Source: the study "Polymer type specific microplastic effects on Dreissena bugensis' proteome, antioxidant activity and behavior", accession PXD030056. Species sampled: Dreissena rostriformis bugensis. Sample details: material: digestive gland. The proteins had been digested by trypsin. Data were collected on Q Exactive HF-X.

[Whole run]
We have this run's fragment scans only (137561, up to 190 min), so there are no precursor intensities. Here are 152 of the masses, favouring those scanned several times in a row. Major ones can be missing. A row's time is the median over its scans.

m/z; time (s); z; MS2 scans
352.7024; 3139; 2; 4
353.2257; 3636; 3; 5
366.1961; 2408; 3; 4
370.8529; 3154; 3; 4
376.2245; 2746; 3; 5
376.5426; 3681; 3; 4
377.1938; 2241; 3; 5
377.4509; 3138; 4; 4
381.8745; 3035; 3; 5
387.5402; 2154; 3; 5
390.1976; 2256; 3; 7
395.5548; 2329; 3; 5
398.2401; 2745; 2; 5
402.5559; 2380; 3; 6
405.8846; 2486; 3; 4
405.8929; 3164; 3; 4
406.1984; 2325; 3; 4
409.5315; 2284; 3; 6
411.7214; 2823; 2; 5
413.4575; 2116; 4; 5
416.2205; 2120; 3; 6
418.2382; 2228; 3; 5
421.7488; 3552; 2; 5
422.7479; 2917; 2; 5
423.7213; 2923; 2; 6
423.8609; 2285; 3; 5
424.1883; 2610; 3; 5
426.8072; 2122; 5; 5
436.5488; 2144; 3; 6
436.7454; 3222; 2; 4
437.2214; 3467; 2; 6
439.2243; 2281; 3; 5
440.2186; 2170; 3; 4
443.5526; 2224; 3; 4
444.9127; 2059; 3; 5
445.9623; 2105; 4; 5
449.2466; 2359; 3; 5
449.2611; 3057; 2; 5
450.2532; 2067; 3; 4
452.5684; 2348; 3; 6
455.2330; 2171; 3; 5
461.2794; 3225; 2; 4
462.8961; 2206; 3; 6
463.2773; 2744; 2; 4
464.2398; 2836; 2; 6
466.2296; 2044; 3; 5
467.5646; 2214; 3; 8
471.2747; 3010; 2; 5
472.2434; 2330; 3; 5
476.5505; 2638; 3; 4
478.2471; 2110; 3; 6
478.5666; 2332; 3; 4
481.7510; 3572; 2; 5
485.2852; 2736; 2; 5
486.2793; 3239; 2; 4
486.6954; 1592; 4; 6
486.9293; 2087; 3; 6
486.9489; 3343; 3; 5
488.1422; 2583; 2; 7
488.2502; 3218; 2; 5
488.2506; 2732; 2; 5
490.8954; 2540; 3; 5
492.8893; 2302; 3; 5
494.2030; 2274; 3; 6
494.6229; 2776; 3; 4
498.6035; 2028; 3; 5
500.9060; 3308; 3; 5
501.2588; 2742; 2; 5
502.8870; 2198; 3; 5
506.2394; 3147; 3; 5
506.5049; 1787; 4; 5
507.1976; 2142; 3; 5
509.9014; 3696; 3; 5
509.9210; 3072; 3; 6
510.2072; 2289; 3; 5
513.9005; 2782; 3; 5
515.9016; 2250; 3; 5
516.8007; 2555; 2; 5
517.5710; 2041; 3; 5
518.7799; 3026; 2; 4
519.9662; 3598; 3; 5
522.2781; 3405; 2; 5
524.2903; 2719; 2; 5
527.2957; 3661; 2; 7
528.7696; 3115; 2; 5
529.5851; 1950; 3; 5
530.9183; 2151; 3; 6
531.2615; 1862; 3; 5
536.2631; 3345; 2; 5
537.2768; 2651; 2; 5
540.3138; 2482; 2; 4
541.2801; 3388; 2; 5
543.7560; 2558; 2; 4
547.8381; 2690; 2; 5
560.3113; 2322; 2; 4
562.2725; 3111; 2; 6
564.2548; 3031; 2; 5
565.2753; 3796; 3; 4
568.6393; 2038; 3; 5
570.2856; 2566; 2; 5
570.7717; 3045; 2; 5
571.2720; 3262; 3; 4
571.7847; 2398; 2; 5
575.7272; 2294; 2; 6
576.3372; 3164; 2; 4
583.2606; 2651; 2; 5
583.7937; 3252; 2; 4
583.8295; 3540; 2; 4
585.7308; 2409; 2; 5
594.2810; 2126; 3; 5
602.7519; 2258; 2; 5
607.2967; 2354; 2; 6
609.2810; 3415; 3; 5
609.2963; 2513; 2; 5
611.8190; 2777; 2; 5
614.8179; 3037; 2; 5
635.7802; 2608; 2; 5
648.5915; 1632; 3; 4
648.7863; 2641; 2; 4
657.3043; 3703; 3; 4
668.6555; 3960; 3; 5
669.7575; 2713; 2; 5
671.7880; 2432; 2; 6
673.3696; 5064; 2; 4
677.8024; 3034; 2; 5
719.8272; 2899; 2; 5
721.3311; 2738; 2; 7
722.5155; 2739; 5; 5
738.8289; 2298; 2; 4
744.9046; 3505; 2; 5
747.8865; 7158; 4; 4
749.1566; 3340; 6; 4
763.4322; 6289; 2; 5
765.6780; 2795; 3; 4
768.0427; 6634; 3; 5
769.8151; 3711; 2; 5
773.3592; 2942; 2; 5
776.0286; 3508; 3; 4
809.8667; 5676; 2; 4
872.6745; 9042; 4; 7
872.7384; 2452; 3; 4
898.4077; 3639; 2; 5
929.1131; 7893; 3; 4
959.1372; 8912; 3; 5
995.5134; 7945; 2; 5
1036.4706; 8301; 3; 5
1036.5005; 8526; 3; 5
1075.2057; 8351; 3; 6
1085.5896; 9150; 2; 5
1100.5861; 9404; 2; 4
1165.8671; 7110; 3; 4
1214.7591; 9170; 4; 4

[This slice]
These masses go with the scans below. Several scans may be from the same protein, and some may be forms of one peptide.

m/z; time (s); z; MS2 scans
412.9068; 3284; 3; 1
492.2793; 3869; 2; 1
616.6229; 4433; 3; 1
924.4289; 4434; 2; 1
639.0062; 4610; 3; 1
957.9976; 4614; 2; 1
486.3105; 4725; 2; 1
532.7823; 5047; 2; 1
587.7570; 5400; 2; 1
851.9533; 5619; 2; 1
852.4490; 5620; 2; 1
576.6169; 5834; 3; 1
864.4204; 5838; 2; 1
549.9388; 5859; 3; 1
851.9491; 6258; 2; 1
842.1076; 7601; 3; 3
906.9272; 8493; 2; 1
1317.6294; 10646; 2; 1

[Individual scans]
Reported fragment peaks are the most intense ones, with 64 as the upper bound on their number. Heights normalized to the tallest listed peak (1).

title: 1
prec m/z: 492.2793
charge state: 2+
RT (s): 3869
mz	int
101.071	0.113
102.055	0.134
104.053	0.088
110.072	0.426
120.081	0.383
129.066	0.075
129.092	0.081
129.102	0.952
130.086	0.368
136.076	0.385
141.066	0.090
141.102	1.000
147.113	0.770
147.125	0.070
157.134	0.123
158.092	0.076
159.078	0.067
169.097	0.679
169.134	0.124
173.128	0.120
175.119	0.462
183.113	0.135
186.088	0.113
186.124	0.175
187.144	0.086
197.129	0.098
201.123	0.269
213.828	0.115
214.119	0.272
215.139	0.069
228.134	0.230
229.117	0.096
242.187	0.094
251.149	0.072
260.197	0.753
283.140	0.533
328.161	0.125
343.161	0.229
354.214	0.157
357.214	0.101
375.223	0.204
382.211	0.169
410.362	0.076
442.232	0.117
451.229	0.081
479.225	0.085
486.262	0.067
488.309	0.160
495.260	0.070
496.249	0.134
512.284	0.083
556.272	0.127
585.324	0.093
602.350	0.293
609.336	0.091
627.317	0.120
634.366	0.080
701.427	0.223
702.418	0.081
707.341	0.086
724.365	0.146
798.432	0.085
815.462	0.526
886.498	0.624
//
What each peak is:
- a(2), 141.10
- y(1)-18, 129.10
- y(1), 147.11
- y(2), 260.20
- b(2), 169.10
- y(8), 886.50
- b(3), 283.14
- y(7), 815.46
- y(1)-17, 130.09
- y(5), 602.35
- int NV, 214.12
- int LD-28, 201.12
- int NL, 228.13
- int NLD, 343.16
- y(3), 375.22
- int NV-28, 186.12
- b(4), 382.21
- y(4), 488.31
- a(4), 354.21
- b(7), 724.37
- b(5), 496.25
- int NVN, 328.16
- int VNLD, 442.23
- int AN, 186.09
- y(3)-18, 357.21
- int LD, 229.12
- y(2)-18, 242.19
- y(5)-17, 585.32
- b(6), 609.34
- b(7)-17, 707.34
- y(7)-17, 798.43
- b(5)-17, 479.23
- int AN-28, 158.09
ID: PANVNLDLK
P(correct): 99%
Protein: Uncharacterized protein (DPMN_053369, A0A9D4HQ66, Dreissena polymorpha)

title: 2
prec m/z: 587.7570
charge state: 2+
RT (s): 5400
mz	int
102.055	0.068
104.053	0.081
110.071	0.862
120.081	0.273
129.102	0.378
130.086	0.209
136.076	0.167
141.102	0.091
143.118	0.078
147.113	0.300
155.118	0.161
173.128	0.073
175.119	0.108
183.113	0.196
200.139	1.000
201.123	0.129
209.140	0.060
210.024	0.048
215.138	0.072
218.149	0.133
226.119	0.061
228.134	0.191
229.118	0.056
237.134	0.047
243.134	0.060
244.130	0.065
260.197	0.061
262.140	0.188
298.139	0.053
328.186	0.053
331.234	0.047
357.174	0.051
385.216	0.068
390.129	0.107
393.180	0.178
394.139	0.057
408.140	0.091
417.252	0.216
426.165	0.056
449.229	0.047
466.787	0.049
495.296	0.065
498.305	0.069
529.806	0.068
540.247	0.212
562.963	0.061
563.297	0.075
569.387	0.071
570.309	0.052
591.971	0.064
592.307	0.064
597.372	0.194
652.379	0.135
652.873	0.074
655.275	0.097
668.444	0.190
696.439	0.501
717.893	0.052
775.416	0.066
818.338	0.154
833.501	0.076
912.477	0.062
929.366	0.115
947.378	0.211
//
What each peak is:
- a(2), 200.14
- y(1)-18, 129.10
- y(1), 147.11
- immonium F, 120.08
- y(4), 540.25
- y(7), 947.38
- y(1)-17, 130.09
- b(2), 228.13
- y(2), 262.14
- y(3), 393.18
- immonium Y, 136.08
- y(6), 818.34
- y(7)-18, 929.37
- int EYD-18, 390.13
- y(5), 655.28
- int EYD, 408.14
- immonium M, 104.05
- immonium E, 102.06
- y(2)-18, 244.13
- int YDF, 426.17
- b(3), 357.17
ID: NIEYDFMDK
P(correct): 99%
Protein: Sodium/potassium-transporting ATPase subunit beta (DPMN_140854, A0A9D4G8I1, Dreissena polymorpha)

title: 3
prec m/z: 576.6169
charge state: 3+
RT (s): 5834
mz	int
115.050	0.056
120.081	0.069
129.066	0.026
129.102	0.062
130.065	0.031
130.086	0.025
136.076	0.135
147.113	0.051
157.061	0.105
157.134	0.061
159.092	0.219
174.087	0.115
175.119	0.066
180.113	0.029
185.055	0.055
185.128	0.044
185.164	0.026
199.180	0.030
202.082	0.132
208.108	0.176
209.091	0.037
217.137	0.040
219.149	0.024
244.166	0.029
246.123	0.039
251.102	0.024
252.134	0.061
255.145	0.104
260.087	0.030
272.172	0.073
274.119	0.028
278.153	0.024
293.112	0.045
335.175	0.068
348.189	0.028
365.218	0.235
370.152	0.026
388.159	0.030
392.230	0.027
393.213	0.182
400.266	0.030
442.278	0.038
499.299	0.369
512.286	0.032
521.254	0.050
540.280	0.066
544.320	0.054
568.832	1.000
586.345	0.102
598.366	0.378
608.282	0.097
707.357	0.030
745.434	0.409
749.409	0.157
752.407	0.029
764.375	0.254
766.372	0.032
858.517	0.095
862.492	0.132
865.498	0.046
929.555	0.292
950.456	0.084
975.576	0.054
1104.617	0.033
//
What each peak is:
- immonium W, 159.09
- y(5), 749.41
- immonium Y, 136.08
- y(6), 862.49
- b(2), 202.08
- a(2), 174.09
- y(4), 586.35
- y(1)-18, 129.10
- b(2)-17, 185.06
- y(7), 975.58
- y(1), 147.11
- y(8), 1104.62
- y(3), 400.27
- y(2), 244.17
- y(1)-17, 130.09
ID: SNSGDYEILYWRPK
P(correct): 99%
Protein: Echinoderm microtubule-associated protein-like 2 (DPMN_101980, A0A9D4LKE9, Dreissena polymorpha)

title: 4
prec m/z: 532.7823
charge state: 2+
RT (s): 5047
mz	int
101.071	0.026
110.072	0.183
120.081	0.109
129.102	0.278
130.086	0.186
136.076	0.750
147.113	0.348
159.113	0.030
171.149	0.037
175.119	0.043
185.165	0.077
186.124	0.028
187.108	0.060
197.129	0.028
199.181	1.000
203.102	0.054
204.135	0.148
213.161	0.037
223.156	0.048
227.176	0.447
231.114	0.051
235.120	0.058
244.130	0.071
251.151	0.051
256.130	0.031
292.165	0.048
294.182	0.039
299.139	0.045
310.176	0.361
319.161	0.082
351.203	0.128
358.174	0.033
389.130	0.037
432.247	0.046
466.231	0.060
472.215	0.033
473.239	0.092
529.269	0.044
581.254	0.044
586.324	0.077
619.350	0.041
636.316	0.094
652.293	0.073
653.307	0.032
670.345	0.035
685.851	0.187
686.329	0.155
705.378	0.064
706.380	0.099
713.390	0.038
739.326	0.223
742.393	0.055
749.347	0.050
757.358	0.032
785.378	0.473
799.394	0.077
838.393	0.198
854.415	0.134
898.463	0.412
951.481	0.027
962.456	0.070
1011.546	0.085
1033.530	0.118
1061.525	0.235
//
What each peak is:
- a(2), 199.18
- b(2), 227.18
- y(1), 147.11
- y(1)-18, 129.10
- y(7), 739.33
- y(8), 838.39
- y(1)-17, 130.09
- y(2), 204.14
- y(3), 351.20
- immonium F, 120.08
- y(6), 652.29
- y(2)-17, 187.11
- y(4), 466.23
- y(5), 581.25
- int SADD, 389.13
- y(2)-18, 186.12
- y(9), 951.48
ID: LLVSADDFGK
P(correct): 99%
Protein: Echinoderm microtubule-associated protein-like 2 (DPMN_101980, A0A9D4LKE9, Dreissena polymorpha)

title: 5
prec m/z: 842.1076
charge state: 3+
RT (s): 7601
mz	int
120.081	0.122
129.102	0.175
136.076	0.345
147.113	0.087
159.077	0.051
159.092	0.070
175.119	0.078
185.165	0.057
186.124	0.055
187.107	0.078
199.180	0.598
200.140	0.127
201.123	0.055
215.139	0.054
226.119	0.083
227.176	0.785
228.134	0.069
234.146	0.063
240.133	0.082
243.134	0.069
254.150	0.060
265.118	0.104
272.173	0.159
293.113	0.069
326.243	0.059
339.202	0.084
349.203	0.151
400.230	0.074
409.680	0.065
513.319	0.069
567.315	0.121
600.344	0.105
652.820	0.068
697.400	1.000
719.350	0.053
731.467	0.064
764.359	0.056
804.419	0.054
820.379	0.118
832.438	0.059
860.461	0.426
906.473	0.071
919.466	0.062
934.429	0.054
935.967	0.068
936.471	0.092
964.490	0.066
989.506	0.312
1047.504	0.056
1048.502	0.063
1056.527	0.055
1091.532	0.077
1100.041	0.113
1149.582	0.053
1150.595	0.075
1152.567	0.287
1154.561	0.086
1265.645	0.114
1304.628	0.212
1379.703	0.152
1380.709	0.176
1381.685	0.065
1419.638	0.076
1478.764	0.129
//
What each peak is:
- y(6), 697.40
- b(2), 227.18
- a(2), 199.18
- y(7), 860.46
- immonium Y, 136.08
- y(8), 989.51
- y(9), 1152.57
- y(11) isotope, 1380.71
- y(1)-18, 129.10
- y(11), 1379.70
- y(6)^2, 349.20
- y(12), 1478.76
- int NL-28, 200.14
- immonium F, 120.08
- y(10), 1265.65
- y(19)^2, 1100.04
- y(5), 600.34
- int YE-28, 265.12
- y(1), 147.11
- int QP, 226.12
- int VS, 187.11
- y(19)-17^2, 1091.53
- int NL, 228.13
- int YE, 293.11
- y(14)^2, 832.44
- b(3), 326.24
- y(18)-18^2, 1047.50
- int GK, 186.12
- y(18)^2, 1056.53
- y(21)^3, 804.42
- y(20)^2, 1149.58
- int SA, 159.08
ID: LLVSADDFGKVNLYEYPS[+27.9949]IQPK
P(correct): 45%
Lower-ranked matches: something else - 55%
Protein: Echinoderm microtubule-associated protein-like 2 (DPMN_101980, A0A9D4LKE9, Dreissena polymorpha), if the peptide is right

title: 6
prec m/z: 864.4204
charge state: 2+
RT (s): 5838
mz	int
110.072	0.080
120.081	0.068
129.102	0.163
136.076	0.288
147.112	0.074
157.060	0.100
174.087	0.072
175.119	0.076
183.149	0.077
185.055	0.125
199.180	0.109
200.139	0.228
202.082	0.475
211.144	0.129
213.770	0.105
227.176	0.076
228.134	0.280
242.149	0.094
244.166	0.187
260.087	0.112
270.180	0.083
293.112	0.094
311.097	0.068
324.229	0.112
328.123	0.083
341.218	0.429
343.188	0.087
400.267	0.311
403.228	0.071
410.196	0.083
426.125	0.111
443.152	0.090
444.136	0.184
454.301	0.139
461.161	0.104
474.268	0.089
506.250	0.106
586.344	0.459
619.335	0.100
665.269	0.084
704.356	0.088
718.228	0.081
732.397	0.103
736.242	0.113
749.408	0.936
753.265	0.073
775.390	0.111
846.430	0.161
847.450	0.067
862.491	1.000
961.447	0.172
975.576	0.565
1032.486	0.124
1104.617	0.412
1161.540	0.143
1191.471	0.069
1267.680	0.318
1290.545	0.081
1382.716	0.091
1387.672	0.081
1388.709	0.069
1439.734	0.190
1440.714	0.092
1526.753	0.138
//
Same neutral mass as scan 3, in a different charge state and at about the same time. Shared peaks include that scan's y(1), y(2), y(3), y(4), y(5), y(6), y(7) and y(8).
What each peak is:
- y(6), 862.49
- y(5), 749.41
- y(7), 975.58
- b(2), 202.08
- y(4), 586.34
- y(8), 1104.62
- y(9), 1267.68
- y(3), 400.27
- immonium Y, 136.08
- y(11), 1439.73
- y(2), 244.17
- b(5)-17, 444.14
- y(1)-18, 129.10
- y(12), 1526.75
- b(2)-17, 185.06
- b(7)-17, 736.24
- int SGD, 260.09
- int IL-28, 199.18
- int YWR, 506.25
- b(5), 461.16
- int LYWR, 619.34
- int YE, 293.11
- y(10), 1382.72
- b(5)-18, 443.15
- int WR, 343.19
- b(4)-18, 328.12
- int IL, 227.18
- y(1), 147.11
- b(7), 753.27
- a(2), 174.09
ID: SNSGDYEILYWRPK
P(correct): 99%
Protein: Echinoderm microtubule-associated protein-like 2 (DPMN_101980, A0A9D4LKE9, Dreissena polymorpha)
Probably co-isolated: NLILIEANAATEAGAQK [z=2] - b(2) 228.13, b(3) 341.22, y(4) 403.23, b(4) 454.30, y(5) 474.27, y(7) 704.36, y(8) 775.39, y(9) 846.43

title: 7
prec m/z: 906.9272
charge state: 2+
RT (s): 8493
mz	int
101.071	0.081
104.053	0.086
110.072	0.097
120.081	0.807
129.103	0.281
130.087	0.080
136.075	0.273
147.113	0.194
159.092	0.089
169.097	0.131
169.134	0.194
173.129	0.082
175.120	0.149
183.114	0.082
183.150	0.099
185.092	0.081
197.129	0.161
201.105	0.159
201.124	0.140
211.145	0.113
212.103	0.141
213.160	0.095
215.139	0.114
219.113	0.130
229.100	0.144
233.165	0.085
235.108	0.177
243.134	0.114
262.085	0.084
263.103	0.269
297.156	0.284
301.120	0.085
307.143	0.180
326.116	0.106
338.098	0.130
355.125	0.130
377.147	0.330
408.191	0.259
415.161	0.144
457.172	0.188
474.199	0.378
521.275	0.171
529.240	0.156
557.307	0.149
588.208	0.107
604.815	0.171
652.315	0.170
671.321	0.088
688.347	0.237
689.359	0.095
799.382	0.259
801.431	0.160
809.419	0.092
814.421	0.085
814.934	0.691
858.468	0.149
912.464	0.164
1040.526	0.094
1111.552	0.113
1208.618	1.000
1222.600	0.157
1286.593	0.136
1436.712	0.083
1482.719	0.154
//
What each peak is:
- y(10), 1208.62
- immonium F, 120.08
- b(4), 474.20
- b(3), 377.15
- int PAQ, 297.16
- y(1)-18, 129.10
- b(2), 263.10
- y(6), 799.38
- y(3), 408.19
- int PAQLFM, 688.35
- y(1), 147.11
- b(4)-17, 457.17
- y(2), 307.14
- a(2), 235.11
- y(4), 521.28
- y(10)^2, 604.82
- y(5), 652.32
- y(7), 912.46
- int IT-18, 197.13
- int PM-28, 201.11
- int PAQLF, 557.31
- int PM, 229.10
- int NP, 212.10
- int PA, 169.10
- int IT, 215.14
- y(9), 1111.55
- b(5)-17, 588.21
- y(8), 1040.53
- immonium M, 104.05
- int TC[+57.0215], 262.09
- y(12), 1436.71
- immonium Q, 101.07
- y(1)-17, 130.09
ID: FDNPMPAQLFMITC[+57.0215]K
P(correct): 99%
Protein: Sodium/potassium-transporting ATPase subunit beta (DPMN_140854, A0A9D4G8I1, Dreissena polymorpha)

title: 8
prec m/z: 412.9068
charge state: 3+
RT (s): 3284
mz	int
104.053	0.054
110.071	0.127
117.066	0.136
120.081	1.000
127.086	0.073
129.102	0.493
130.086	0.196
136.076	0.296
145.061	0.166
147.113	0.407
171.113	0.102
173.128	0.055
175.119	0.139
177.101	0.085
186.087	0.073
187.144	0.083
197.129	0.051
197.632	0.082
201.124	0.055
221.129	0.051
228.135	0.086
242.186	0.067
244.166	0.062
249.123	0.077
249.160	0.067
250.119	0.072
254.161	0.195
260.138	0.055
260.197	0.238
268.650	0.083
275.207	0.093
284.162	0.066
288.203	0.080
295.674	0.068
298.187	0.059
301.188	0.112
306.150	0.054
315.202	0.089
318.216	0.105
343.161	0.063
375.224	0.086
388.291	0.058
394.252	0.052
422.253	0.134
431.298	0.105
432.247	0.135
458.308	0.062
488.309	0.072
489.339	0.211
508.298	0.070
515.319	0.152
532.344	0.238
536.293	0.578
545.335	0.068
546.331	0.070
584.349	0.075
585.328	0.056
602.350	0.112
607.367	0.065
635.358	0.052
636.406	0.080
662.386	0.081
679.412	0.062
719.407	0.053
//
Against scan 1, this peptide measures about 253.15 Da heavier. Recurring here: that scan's y(1), y(2), y(3), y(4) and y(5). Moved by the same mass: that scan's b(2) to 422.25 (b(4) here), b(3) to 536.29 (b(5) here), b(4) to 635.36 (b(6) here).
What each peak is:
- b(5), 536.29
- y(1)-18, 129.10
- y(1), 147.11
- y(2), 260.20
- y(1)-17, 130.09
- b(2), 254.16
- b(4), 422.25
- y(5), 602.35
- y(3), 375.22
- b(5)^2, 268.65
- y(4), 488.31
- a(5), 508.30
- y(2)-18, 242.19
- a(6), 607.37
- int NLD, 343.16
- y(5)-17, 585.33
- b(5)-17^2, 260.14
- b(6), 635.36
ID: PRPANVNLDLK
P(correct): 99%
Protein: Uncharacterized protein (DPMN_053369, A0A9D4HQ66, Dreissena polymorpha)

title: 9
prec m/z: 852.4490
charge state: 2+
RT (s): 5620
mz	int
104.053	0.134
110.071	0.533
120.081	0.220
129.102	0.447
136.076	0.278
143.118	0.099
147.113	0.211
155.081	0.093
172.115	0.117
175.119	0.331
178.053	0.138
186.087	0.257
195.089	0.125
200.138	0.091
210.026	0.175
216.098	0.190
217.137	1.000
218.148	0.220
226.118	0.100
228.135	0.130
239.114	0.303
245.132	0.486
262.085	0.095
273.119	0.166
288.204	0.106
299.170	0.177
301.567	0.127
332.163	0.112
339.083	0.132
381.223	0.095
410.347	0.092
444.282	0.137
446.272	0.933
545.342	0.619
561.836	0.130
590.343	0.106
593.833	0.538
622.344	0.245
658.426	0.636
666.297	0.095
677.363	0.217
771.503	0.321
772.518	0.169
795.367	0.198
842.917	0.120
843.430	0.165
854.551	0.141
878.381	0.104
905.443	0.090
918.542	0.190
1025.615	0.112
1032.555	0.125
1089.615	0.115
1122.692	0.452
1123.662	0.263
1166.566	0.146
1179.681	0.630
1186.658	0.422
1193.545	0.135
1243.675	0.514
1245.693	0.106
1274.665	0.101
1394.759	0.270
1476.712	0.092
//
What each peak is:
- a(2), 217.14
- y(4), 446.27
- y(6), 658.43
- y(12)-64, 1179.68
- y(5), 545.34
- y(11)^2, 593.83
- y(12), 1243.68
- b(2), 245.13
- y(11), 1186.66
- y(1), 175.12
- y(7), 771.50
- int QG, 186.09
- y(12)^2, 622.34
- y(13)-18^2, 677.36
- y(8), 918.54
- int SQ, 216.10
- int SQG, 273.12
- p-17^2, 843.43
- y(8)-64, 854.55
- immonium M, 104.05
- y(11)-64^2, 561.84
- y(10), 1089.62
- b(3), 332.16
- y(10)-64, 1025.62
- y(12)-64^2, 590.34
- y(2), 288.20
- int NM[+15.9949], 262.09
- int GP, 155.08
ID: MISQGPGNM[+15.9949]ILVGTIR isolated at M+1
P(correct): 90%
Lower-ranked matches: MISQ[+0.9840]GPGNM[+15.9949]ILVGTIR - 5%
The 1 Da shift has two readings: isotope or deamidation.
Protein: Echinoderm microtubule-associated protein-like 2 (DPMN_101980, A0A9D4LKE9, Dreissena polymorpha)

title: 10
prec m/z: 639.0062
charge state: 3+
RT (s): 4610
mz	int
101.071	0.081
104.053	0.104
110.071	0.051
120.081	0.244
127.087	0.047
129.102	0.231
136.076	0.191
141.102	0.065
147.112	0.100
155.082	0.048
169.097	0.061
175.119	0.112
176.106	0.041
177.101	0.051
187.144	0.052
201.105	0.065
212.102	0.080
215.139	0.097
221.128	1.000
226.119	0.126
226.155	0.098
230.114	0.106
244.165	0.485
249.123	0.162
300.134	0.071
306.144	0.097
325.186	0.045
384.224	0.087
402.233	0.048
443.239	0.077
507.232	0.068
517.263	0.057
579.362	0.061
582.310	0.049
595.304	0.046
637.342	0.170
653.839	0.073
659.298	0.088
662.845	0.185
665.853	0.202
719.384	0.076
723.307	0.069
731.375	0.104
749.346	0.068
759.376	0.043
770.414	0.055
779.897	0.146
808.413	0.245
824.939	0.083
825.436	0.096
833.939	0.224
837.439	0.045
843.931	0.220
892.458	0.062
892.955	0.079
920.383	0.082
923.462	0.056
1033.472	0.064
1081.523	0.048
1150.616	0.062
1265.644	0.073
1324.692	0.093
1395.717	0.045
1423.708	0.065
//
What each peak is:
- a(2), 221.13
- y(2), 244.17
- immonium F, 120.08
- y(1)-18, 129.10
- y(16)^2, 833.94
- y(12)^2, 662.85
- b(2), 249.12
- int PQ, 226.12
- int GAT, 230.11
- y(1), 147.11
- y(2)-18, 226.16
- b(3), 306.14
- int TI, 215.14
- y(16)-18^2 isotope, 825.44
- y(12), 1324.69
- y(4)-18, 384.22
- y(16)-18^2, 824.94
- immonium Q, 101.07
- int GAT-18, 212.10
- y(13)^2, 719.38
- y(12)-18^2, 653.84
- y(5), 517.26
- int TI-28, 187.14
- y(4), 402.23
ID: TFGATIPQRPTLDDGTPK
P(correct): 90%
Protein: Uncharacterized protein (DPMN_053369, A0A9D4HQ66, Dreissena polymorpha)

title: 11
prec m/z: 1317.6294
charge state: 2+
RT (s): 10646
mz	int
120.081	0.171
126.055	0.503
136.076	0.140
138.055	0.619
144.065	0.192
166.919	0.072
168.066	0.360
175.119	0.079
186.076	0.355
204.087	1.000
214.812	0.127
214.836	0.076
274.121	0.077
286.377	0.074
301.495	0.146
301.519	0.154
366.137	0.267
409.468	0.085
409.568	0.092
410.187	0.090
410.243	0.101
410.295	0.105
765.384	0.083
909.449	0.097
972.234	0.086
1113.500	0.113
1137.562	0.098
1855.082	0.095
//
What each peak is: none made
ID: no peptide assigned

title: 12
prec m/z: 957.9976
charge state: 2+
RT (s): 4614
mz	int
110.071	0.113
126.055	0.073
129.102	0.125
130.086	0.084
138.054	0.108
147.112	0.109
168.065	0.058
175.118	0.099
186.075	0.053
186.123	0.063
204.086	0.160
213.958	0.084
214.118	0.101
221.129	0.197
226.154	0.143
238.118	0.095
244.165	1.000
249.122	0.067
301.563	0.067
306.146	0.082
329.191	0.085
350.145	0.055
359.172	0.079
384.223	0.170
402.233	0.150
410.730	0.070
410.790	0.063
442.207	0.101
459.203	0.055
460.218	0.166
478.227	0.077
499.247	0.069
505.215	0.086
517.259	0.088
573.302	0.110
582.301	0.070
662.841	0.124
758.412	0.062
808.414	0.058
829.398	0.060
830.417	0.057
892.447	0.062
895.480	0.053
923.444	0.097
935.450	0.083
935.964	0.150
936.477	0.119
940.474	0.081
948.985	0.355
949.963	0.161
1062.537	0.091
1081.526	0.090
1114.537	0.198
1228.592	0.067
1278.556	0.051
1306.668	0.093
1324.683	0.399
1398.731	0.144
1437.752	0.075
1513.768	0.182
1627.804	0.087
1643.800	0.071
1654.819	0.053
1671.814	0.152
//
The same neutral mass as scan 10, in a different charge state and at about the same time. The peaks in common include scan 10's b(2), b(3), y(1), y(2), y(4), y(5), y(12) and y(12)^2.
What each peak is:
- y(2), 244.17
- y(12), 1324.68
- p-18^2, 948.99
- a(2), 221.13
- b(14), 1513.77
- y(4)-18, 384.22
- b(5)-18, 460.22
- b(16), 1671.81
- y(4), 402.23
- b(13), 1398.73
- y(2)-18, 226.15
- y(1)-18, 129.10
- y(12)^2, 662.84
- b(6)-18, 573.30
- y(1), 147.11
- y(12)-18, 1306.67
- y(5), 517.26
- y(1)-17, 130.09
- b(3), 306.15
- b(4)-18, 359.17
- b(5), 478.23
- y(13), 1437.75
- y(5)-18, 499.25
- b(2), 249.12
- y(8)-17, 829.40
- b(16)-17, 1654.82
ID: TFGATIPQRPTLDDGTPK
P(correct): 90%
Protein: Uncharacterized protein (DPMN_053369, A0A9D4HQ66, Dreissena polymorpha)

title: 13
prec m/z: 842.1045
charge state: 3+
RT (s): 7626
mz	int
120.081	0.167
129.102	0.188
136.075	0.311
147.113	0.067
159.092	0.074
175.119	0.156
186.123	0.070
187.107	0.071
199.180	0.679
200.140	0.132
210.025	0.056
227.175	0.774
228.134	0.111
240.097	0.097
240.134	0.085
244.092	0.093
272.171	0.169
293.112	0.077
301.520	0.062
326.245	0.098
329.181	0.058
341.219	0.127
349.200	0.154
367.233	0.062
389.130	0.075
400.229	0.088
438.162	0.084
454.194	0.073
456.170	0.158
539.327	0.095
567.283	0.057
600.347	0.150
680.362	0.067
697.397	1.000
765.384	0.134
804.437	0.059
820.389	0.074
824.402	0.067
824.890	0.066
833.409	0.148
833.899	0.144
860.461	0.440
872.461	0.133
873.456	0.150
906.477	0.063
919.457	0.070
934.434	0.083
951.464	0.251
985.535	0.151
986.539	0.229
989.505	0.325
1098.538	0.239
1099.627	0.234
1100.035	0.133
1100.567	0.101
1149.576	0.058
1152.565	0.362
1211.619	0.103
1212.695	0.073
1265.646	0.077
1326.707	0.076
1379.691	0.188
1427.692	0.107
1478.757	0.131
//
What each peak is:
- y(6), 697.40
- b(2), 227.18
- a(2), 199.18
- y(7), 860.46
- y(9), 1152.57
- y(8), 989.51
- immonium Y, 136.08
- y(1)-18, 129.10
- y(11), 1379.69
- immonium F, 120.08
- y(6)^2, 349.20
- y(5), 600.35
- y(19)^2, 1100.04
- int NL-28, 200.14
- y(12), 1478.76
- int NL, 228.13
- b(3), 326.25
- y(10), 1265.65
- int YE, 293.11
- int SADD, 389.13
- int VS, 187.11
- int GK, 186.12
- y(1), 147.11
- y(6)-17, 680.36
- b(15)-17^2, 824.40
- y(20)^2, 1149.58
ID: LLVSADDFGKVNLYEYPS[+27.9949]IQPK
P(correct): 70%
Lower-ranked matches: something else - 30%
Protein: Echinoderm microtubule-associated protein-like 2 (DPMN_101980, A0A9D4LKE9, Dreissena polymorpha), if the peptide is right

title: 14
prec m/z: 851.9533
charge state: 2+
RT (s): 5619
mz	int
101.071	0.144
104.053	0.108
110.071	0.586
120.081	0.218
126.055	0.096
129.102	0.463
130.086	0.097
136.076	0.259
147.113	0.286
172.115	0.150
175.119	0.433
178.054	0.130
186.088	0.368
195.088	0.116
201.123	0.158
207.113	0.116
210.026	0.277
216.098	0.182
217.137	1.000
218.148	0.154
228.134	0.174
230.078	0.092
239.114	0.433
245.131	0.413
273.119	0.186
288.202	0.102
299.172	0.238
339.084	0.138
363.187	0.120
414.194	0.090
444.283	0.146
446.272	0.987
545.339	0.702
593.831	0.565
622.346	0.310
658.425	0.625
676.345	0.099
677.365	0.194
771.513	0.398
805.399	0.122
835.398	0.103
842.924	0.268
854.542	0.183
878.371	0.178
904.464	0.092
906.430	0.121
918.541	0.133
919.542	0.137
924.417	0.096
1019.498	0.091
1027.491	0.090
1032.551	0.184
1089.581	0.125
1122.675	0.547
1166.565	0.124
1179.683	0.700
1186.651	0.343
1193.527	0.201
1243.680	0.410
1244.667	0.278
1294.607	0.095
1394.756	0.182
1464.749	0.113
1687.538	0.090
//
What each peak is:
- a(2), 217.14
- y(4), 446.27
- y(5), 545.34
- y(12)-64, 1179.68
- y(6), 658.43
- y(11)^2, 593.83
- y(1), 175.12
- b(2), 245.13
- y(12), 1243.68
- y(7), 771.51
- int QG, 186.09
- y(11), 1186.65
- y(12)^2, 622.35
- y(13)-18^2, 677.37
- int SQG, 273.12
- y(8)-64, 854.54
- int SQ, 216.10
- int IS, 201.12
- immonium Q, 101.07
- y(8) isotope, 919.54
- y(8), 918.54
- immonium M, 104.05
- y(2), 288.20
ID: MISQGPGNM[+15.9949]ILVGTIR
P(correct): 99%
Protein: Echinoderm microtubule-associated protein-like 2 (DPMN_101980, A0A9D4LKE9, Dreissena polymorpha)

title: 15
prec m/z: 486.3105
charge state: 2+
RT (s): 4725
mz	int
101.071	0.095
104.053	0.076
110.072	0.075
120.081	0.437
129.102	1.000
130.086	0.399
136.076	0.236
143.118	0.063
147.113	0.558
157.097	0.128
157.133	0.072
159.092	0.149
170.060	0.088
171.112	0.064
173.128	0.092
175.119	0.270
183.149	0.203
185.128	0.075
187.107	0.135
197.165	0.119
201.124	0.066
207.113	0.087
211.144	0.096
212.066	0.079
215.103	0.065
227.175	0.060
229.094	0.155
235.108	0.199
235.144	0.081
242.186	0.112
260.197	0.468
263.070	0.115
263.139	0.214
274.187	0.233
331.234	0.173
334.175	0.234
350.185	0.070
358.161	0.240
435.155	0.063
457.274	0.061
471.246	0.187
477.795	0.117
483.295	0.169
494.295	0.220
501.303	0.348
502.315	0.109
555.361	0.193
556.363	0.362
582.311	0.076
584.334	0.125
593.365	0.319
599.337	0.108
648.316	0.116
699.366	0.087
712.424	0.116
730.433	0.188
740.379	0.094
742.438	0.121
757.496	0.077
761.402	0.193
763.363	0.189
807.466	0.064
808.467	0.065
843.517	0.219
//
What each peak is:
- y(1)-18, 129.10
- y(1), 147.11
- y(2), 260.20
- y(1)-17, 130.09
- int IED, 358.16
- y(7), 843.52
- y(6), 730.43
- int IEDL, 471.25
- p-17^2, 477.80
- b(6), 712.42
- b(2), 242.19
- b(5), 599.34
- b(5)-17, 582.31
ID: KIEDLLLK
P(correct): 75%
Lower-ranked matches: something else - 25%
Protein: B box-type domain-containing protein (DPMN_081080, A0A9D3Y7E0, Dreissena polymorpha), if the peptide is right
Probably co-isolated: KTVTAM[+15.9949]DVVYALK [z=3] - y(3) 331.23, y(4) 494.30, b(5) 501.30, y(5) 593.37, b(7) 763.36

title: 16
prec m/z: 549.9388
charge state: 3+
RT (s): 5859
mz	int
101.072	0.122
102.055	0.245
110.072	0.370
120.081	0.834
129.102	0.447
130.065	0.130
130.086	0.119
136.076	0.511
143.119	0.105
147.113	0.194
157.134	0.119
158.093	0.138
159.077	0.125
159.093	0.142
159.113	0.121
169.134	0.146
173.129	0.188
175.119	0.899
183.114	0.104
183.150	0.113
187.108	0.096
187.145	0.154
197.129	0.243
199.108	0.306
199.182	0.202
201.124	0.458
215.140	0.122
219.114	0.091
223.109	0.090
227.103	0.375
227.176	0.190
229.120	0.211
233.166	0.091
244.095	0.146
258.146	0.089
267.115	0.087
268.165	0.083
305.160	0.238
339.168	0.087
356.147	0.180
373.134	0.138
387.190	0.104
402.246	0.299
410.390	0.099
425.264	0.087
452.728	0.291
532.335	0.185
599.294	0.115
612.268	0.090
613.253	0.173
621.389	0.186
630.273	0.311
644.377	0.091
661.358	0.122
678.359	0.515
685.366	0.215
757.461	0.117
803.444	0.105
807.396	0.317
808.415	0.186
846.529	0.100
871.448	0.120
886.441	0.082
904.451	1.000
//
What each peak is:
- y(8), 904.45
- y(1), 175.12
- immonium F, 120.08
- y(6), 678.36
- y(7), 807.40
- b(6), 630.27
- y(4), 402.25
- y(8)^2, 452.73
- immonium E, 102.06
- int PEE, 356.15
- b(6)-17, 613.25
- y(1)-17, 158.09
- int ENE, 373.13
- b(2), 159.08
- b(4), 387.19
- b(6)-18, 612.27
- b(3), 258.15
- y(8)-18, 886.44
ID: TGVENEIPEEFGAVR isolated at M+1
P(correct): 99%
Protein: Echinoderm microtubule-associated protein-like 2 (DPMN_101980, A0A9D4LKE9, Dreissena polymorpha)

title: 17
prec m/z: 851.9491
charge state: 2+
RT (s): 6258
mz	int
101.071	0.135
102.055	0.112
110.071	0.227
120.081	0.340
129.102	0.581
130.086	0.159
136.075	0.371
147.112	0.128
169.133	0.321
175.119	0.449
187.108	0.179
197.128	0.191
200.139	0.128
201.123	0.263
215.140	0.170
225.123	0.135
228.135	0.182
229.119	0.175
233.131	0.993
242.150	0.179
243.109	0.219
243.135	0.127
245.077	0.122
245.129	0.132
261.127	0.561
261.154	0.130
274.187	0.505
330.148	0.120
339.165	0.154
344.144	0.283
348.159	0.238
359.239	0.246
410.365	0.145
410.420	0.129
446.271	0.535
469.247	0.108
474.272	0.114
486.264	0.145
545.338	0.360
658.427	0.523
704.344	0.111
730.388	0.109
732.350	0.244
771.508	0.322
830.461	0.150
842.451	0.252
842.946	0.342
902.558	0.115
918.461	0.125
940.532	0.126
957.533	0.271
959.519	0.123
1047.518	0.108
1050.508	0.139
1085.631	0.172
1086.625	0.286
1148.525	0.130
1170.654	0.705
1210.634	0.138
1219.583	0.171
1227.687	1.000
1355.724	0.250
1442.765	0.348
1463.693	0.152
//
Same precursor as scan 14, but 11 min later. A modification may sit on another residue here, which would move the fragments between the two sites. The peaks in common include scan 14's y(1), y(4), y(5), y(6) and y(7).
What each peak is:
- y(12), 1227.69
- a(2), 233.13
- y(11), 1170.65
- b(2), 261.13
- y(4), 446.27
- y(6), 658.43
- y(1), 175.12
- y(5), 545.34
- y(14), 1442.77
- p-18^2, 842.95
- y(7), 771.51
- int IS, 201.12
- y(13), 1355.72
- b(3), 348.16
- b(2)-64, 197.13
- int TI, 215.14
- immonium Q, 101.07
- b(3)-18, 330.15
- y(8), 902.56
ID: M[+15.9949]ISQGPGNMILVGTIR
P(correct): 99%
Protein: Echinoderm microtubule-associated protein-like 2 (DPMN_101980, A0A9D4LKE9, Dreissena polymorpha)

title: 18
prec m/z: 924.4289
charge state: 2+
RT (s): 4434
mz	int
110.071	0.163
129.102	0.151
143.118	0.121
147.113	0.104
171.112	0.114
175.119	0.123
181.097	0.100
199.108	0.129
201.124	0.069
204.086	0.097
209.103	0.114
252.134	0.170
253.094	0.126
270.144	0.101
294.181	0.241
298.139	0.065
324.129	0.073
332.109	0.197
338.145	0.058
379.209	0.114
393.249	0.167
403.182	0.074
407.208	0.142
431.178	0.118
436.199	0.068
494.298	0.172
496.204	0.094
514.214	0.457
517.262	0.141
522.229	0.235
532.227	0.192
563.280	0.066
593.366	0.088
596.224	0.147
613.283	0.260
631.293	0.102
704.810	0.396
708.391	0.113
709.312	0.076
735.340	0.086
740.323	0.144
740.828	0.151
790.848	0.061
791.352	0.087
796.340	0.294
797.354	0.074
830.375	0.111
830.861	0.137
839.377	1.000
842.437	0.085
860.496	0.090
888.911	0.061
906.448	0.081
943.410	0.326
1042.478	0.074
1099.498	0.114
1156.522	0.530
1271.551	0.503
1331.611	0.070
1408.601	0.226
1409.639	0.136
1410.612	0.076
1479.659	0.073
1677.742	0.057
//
What each peak is:
- y(15)^2, 839.38
- y(10), 1156.52
- y(11), 1271.55
- y(12)^2, 704.81
- y(7), 943.41
- y(6), 796.34
- int PTAHD, 522.23
- y(12), 1408.60
- int PTA-18, 252.13
- immonium H, 110.07
- y(13)^2 isotope, 740.83
- y(4), 596.22
- y(13)^2, 740.32
- y(15)-17^2, 830.86
- int PT, 199.11
- int HD, 253.09
- y(1), 175.12
- a(2), 143.12
- b(2), 171.11
- int AH, 209.10
- y(9), 1099.50
- y(15)-18^2, 830.38
- int PTA, 270.14
- int PT-18, 181.10
- y(14)^2 isotope, 791.35
- y(5), 709.31
- y(8), 1042.48
- int AHD, 324.13
- y(13), 1479.66
- int SI, 201.12
- y(3), 436.20
- y(16)^2, 888.91
- y(14)^2, 790.85
- y(15), 1677.74
ID: AVPTAHDGGVFSIC[+57.0215]C[+57.0215]TR
P(correct): 99%
Protein: Echinoderm microtubule-associated protein-like 2 (DPMN_101980, A0A9D4LKE9, Dreissena polymorpha)

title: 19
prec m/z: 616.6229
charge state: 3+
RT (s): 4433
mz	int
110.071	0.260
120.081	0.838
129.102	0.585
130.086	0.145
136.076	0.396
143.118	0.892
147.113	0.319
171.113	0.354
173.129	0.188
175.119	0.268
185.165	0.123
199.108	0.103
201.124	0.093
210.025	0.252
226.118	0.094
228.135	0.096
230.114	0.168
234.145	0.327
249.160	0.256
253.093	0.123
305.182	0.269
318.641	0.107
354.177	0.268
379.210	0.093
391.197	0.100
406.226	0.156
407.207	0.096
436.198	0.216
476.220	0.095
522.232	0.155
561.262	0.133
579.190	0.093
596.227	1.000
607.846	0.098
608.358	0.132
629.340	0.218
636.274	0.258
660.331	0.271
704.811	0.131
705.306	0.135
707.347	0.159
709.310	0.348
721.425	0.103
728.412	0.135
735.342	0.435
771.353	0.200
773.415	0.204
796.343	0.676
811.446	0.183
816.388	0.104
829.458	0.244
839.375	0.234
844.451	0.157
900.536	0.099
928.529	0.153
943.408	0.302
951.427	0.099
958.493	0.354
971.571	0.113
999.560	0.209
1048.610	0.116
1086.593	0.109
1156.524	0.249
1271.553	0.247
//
The same neutral mass as scan 18, in a different charge state and at about the same time. The peaks in common include scan 18's y(4), y(5), y(6), y(7), y(10), y(11), y(12)^2 and y(15)^2.
What each peak is:
- y(4), 596.23
- a(2), 143.12
- immonium F, 120.08
- y(6), 796.34
- b(2), 171.11
- y(5), 709.31
- y(7), 943.41
- y(1), 175.12
- immonium H, 110.07
- y(11)^2, 636.27
- y(10), 1156.52
- y(11), 1271.55
- y(15)^2, 839.38
- y(3), 436.20
- int SI-28, 173.13
- int PTAHD, 522.23
- y(12)^2, 704.81
- int HD, 253.09
- int PT, 199.11
- int GVFS, 391.20
- int SI, 201.12
ID: AVPTAHDGGVFSIC[+57.0215]C[+57.0215]TR
P(correct): 99%
Protein: Echinoderm microtubule-associated protein-like 2 (DPMN_101980, A0A9D4LKE9, Dreissena polymorpha)

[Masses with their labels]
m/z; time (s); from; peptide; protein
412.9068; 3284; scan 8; PRPANVNLDLK; Uncharacterized protein (A0A9D4HQ66)
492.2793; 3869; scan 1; PANVNLDLK; Uncharacterized protein (A0A9D4HQ66)
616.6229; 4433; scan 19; AVPTAHDGGVFSIC[+57.0215]C[+57.0215]TR; Echinoderm microtubule-associated protein-like 2 (A0A9D4LKE9)
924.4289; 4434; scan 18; AVPTAHDGGVFSIC[+57.0215]C[+57.0215]TR; Echinoderm microtubule-associated protein-like 2 (A0A9D4LKE9)
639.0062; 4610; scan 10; TFGATIPQRPTLDDGTPK; Uncharacterized protein (A0A9D4HQ66)
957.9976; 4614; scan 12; TFGATIPQRPTLDDGTPK; Uncharacterized protein (A0A9D4HQ66)
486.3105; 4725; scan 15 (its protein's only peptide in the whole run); KIEDLLLK (uncertain); B box-type domain-containing protein (A0A9D3Y7E0), if the peptide is right (rests on one peptide)
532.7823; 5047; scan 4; LLVSADDFGK; Echinoderm microtubule-associated protein-like 2 (A0A9D4LKE9)
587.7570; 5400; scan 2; NIEYDFMDK; Sodium/potassium-transporting ATPase subunit beta (A0A9D4G8I1)
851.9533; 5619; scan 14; MISQGPGNM[+15.9949]ILVGTIR; Echinoderm microtubule-associated protein-like 2 (A0A9D4LKE9)
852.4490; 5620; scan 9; MISQGPGNM[+15.9949]ILVGTIR isolated at M+1; Echinoderm microtubule-associated protein-like 2 (A0A9D4LKE9)
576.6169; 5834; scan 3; SNSGDYEILYWRPK; Echinoderm microtubule-associated protein-like 2 (A0A9D4LKE9)
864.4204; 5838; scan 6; SNSGDYEILYWRPK; Echinoderm microtubule-associated protein-like 2 (A0A9D4LKE9)
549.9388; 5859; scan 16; TGVENEIPEEFGAVR isolated at M+1; Echinoderm microtubule-associated protein-like 2 (A0A9D4LKE9)
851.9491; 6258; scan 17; M[+15.9949]ISQGPGNMILVGTIR; Echinoderm microtubule-associated protein-like 2 (A0A9D4LKE9)
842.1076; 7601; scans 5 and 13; LLVSADDFGKVNLYEYPS[+27.9949]IQPK (uncertain); Echinoderm microtubule-associated protein-like 2 (A0A9D4LKE9), if the peptide is right
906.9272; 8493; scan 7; FDNPMPAQLFMITC[+57.0215]K; Sodium/potassium-transporting ATPase subunit beta (A0A9D4G8I1)
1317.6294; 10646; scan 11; unlabelled; -

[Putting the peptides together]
- Scans 1, 8, 10 and 12: 3 peptides of Uncharacterized protein (DPMN_053369, A0A9D4HQ66, Dreissena polymorpha). These scans cover residues 21-49 of its 54 residues.
- Scans 2 and 7: 2 peptides of Sodium/potassium-transporting ATPase subunit beta (DPMN_140854, A0A9D4G8I1, Dreissena polymorpha). These scans cover residues 281-295 and 300-308 of its 319 residues.
- Scans 3, 4, 6, 9, 14, 16, 17, 18 and 19: 5 peptides of Echinoderm microtubule-associated protein-like 2 (DPMN_101980, A0A9D4LKE9, Dreissena polymorpha). These scans cover residues 462-478, 502-532, 698-711 and 762-771 of its 825 residues. Scans 5 and 13 may belong here too.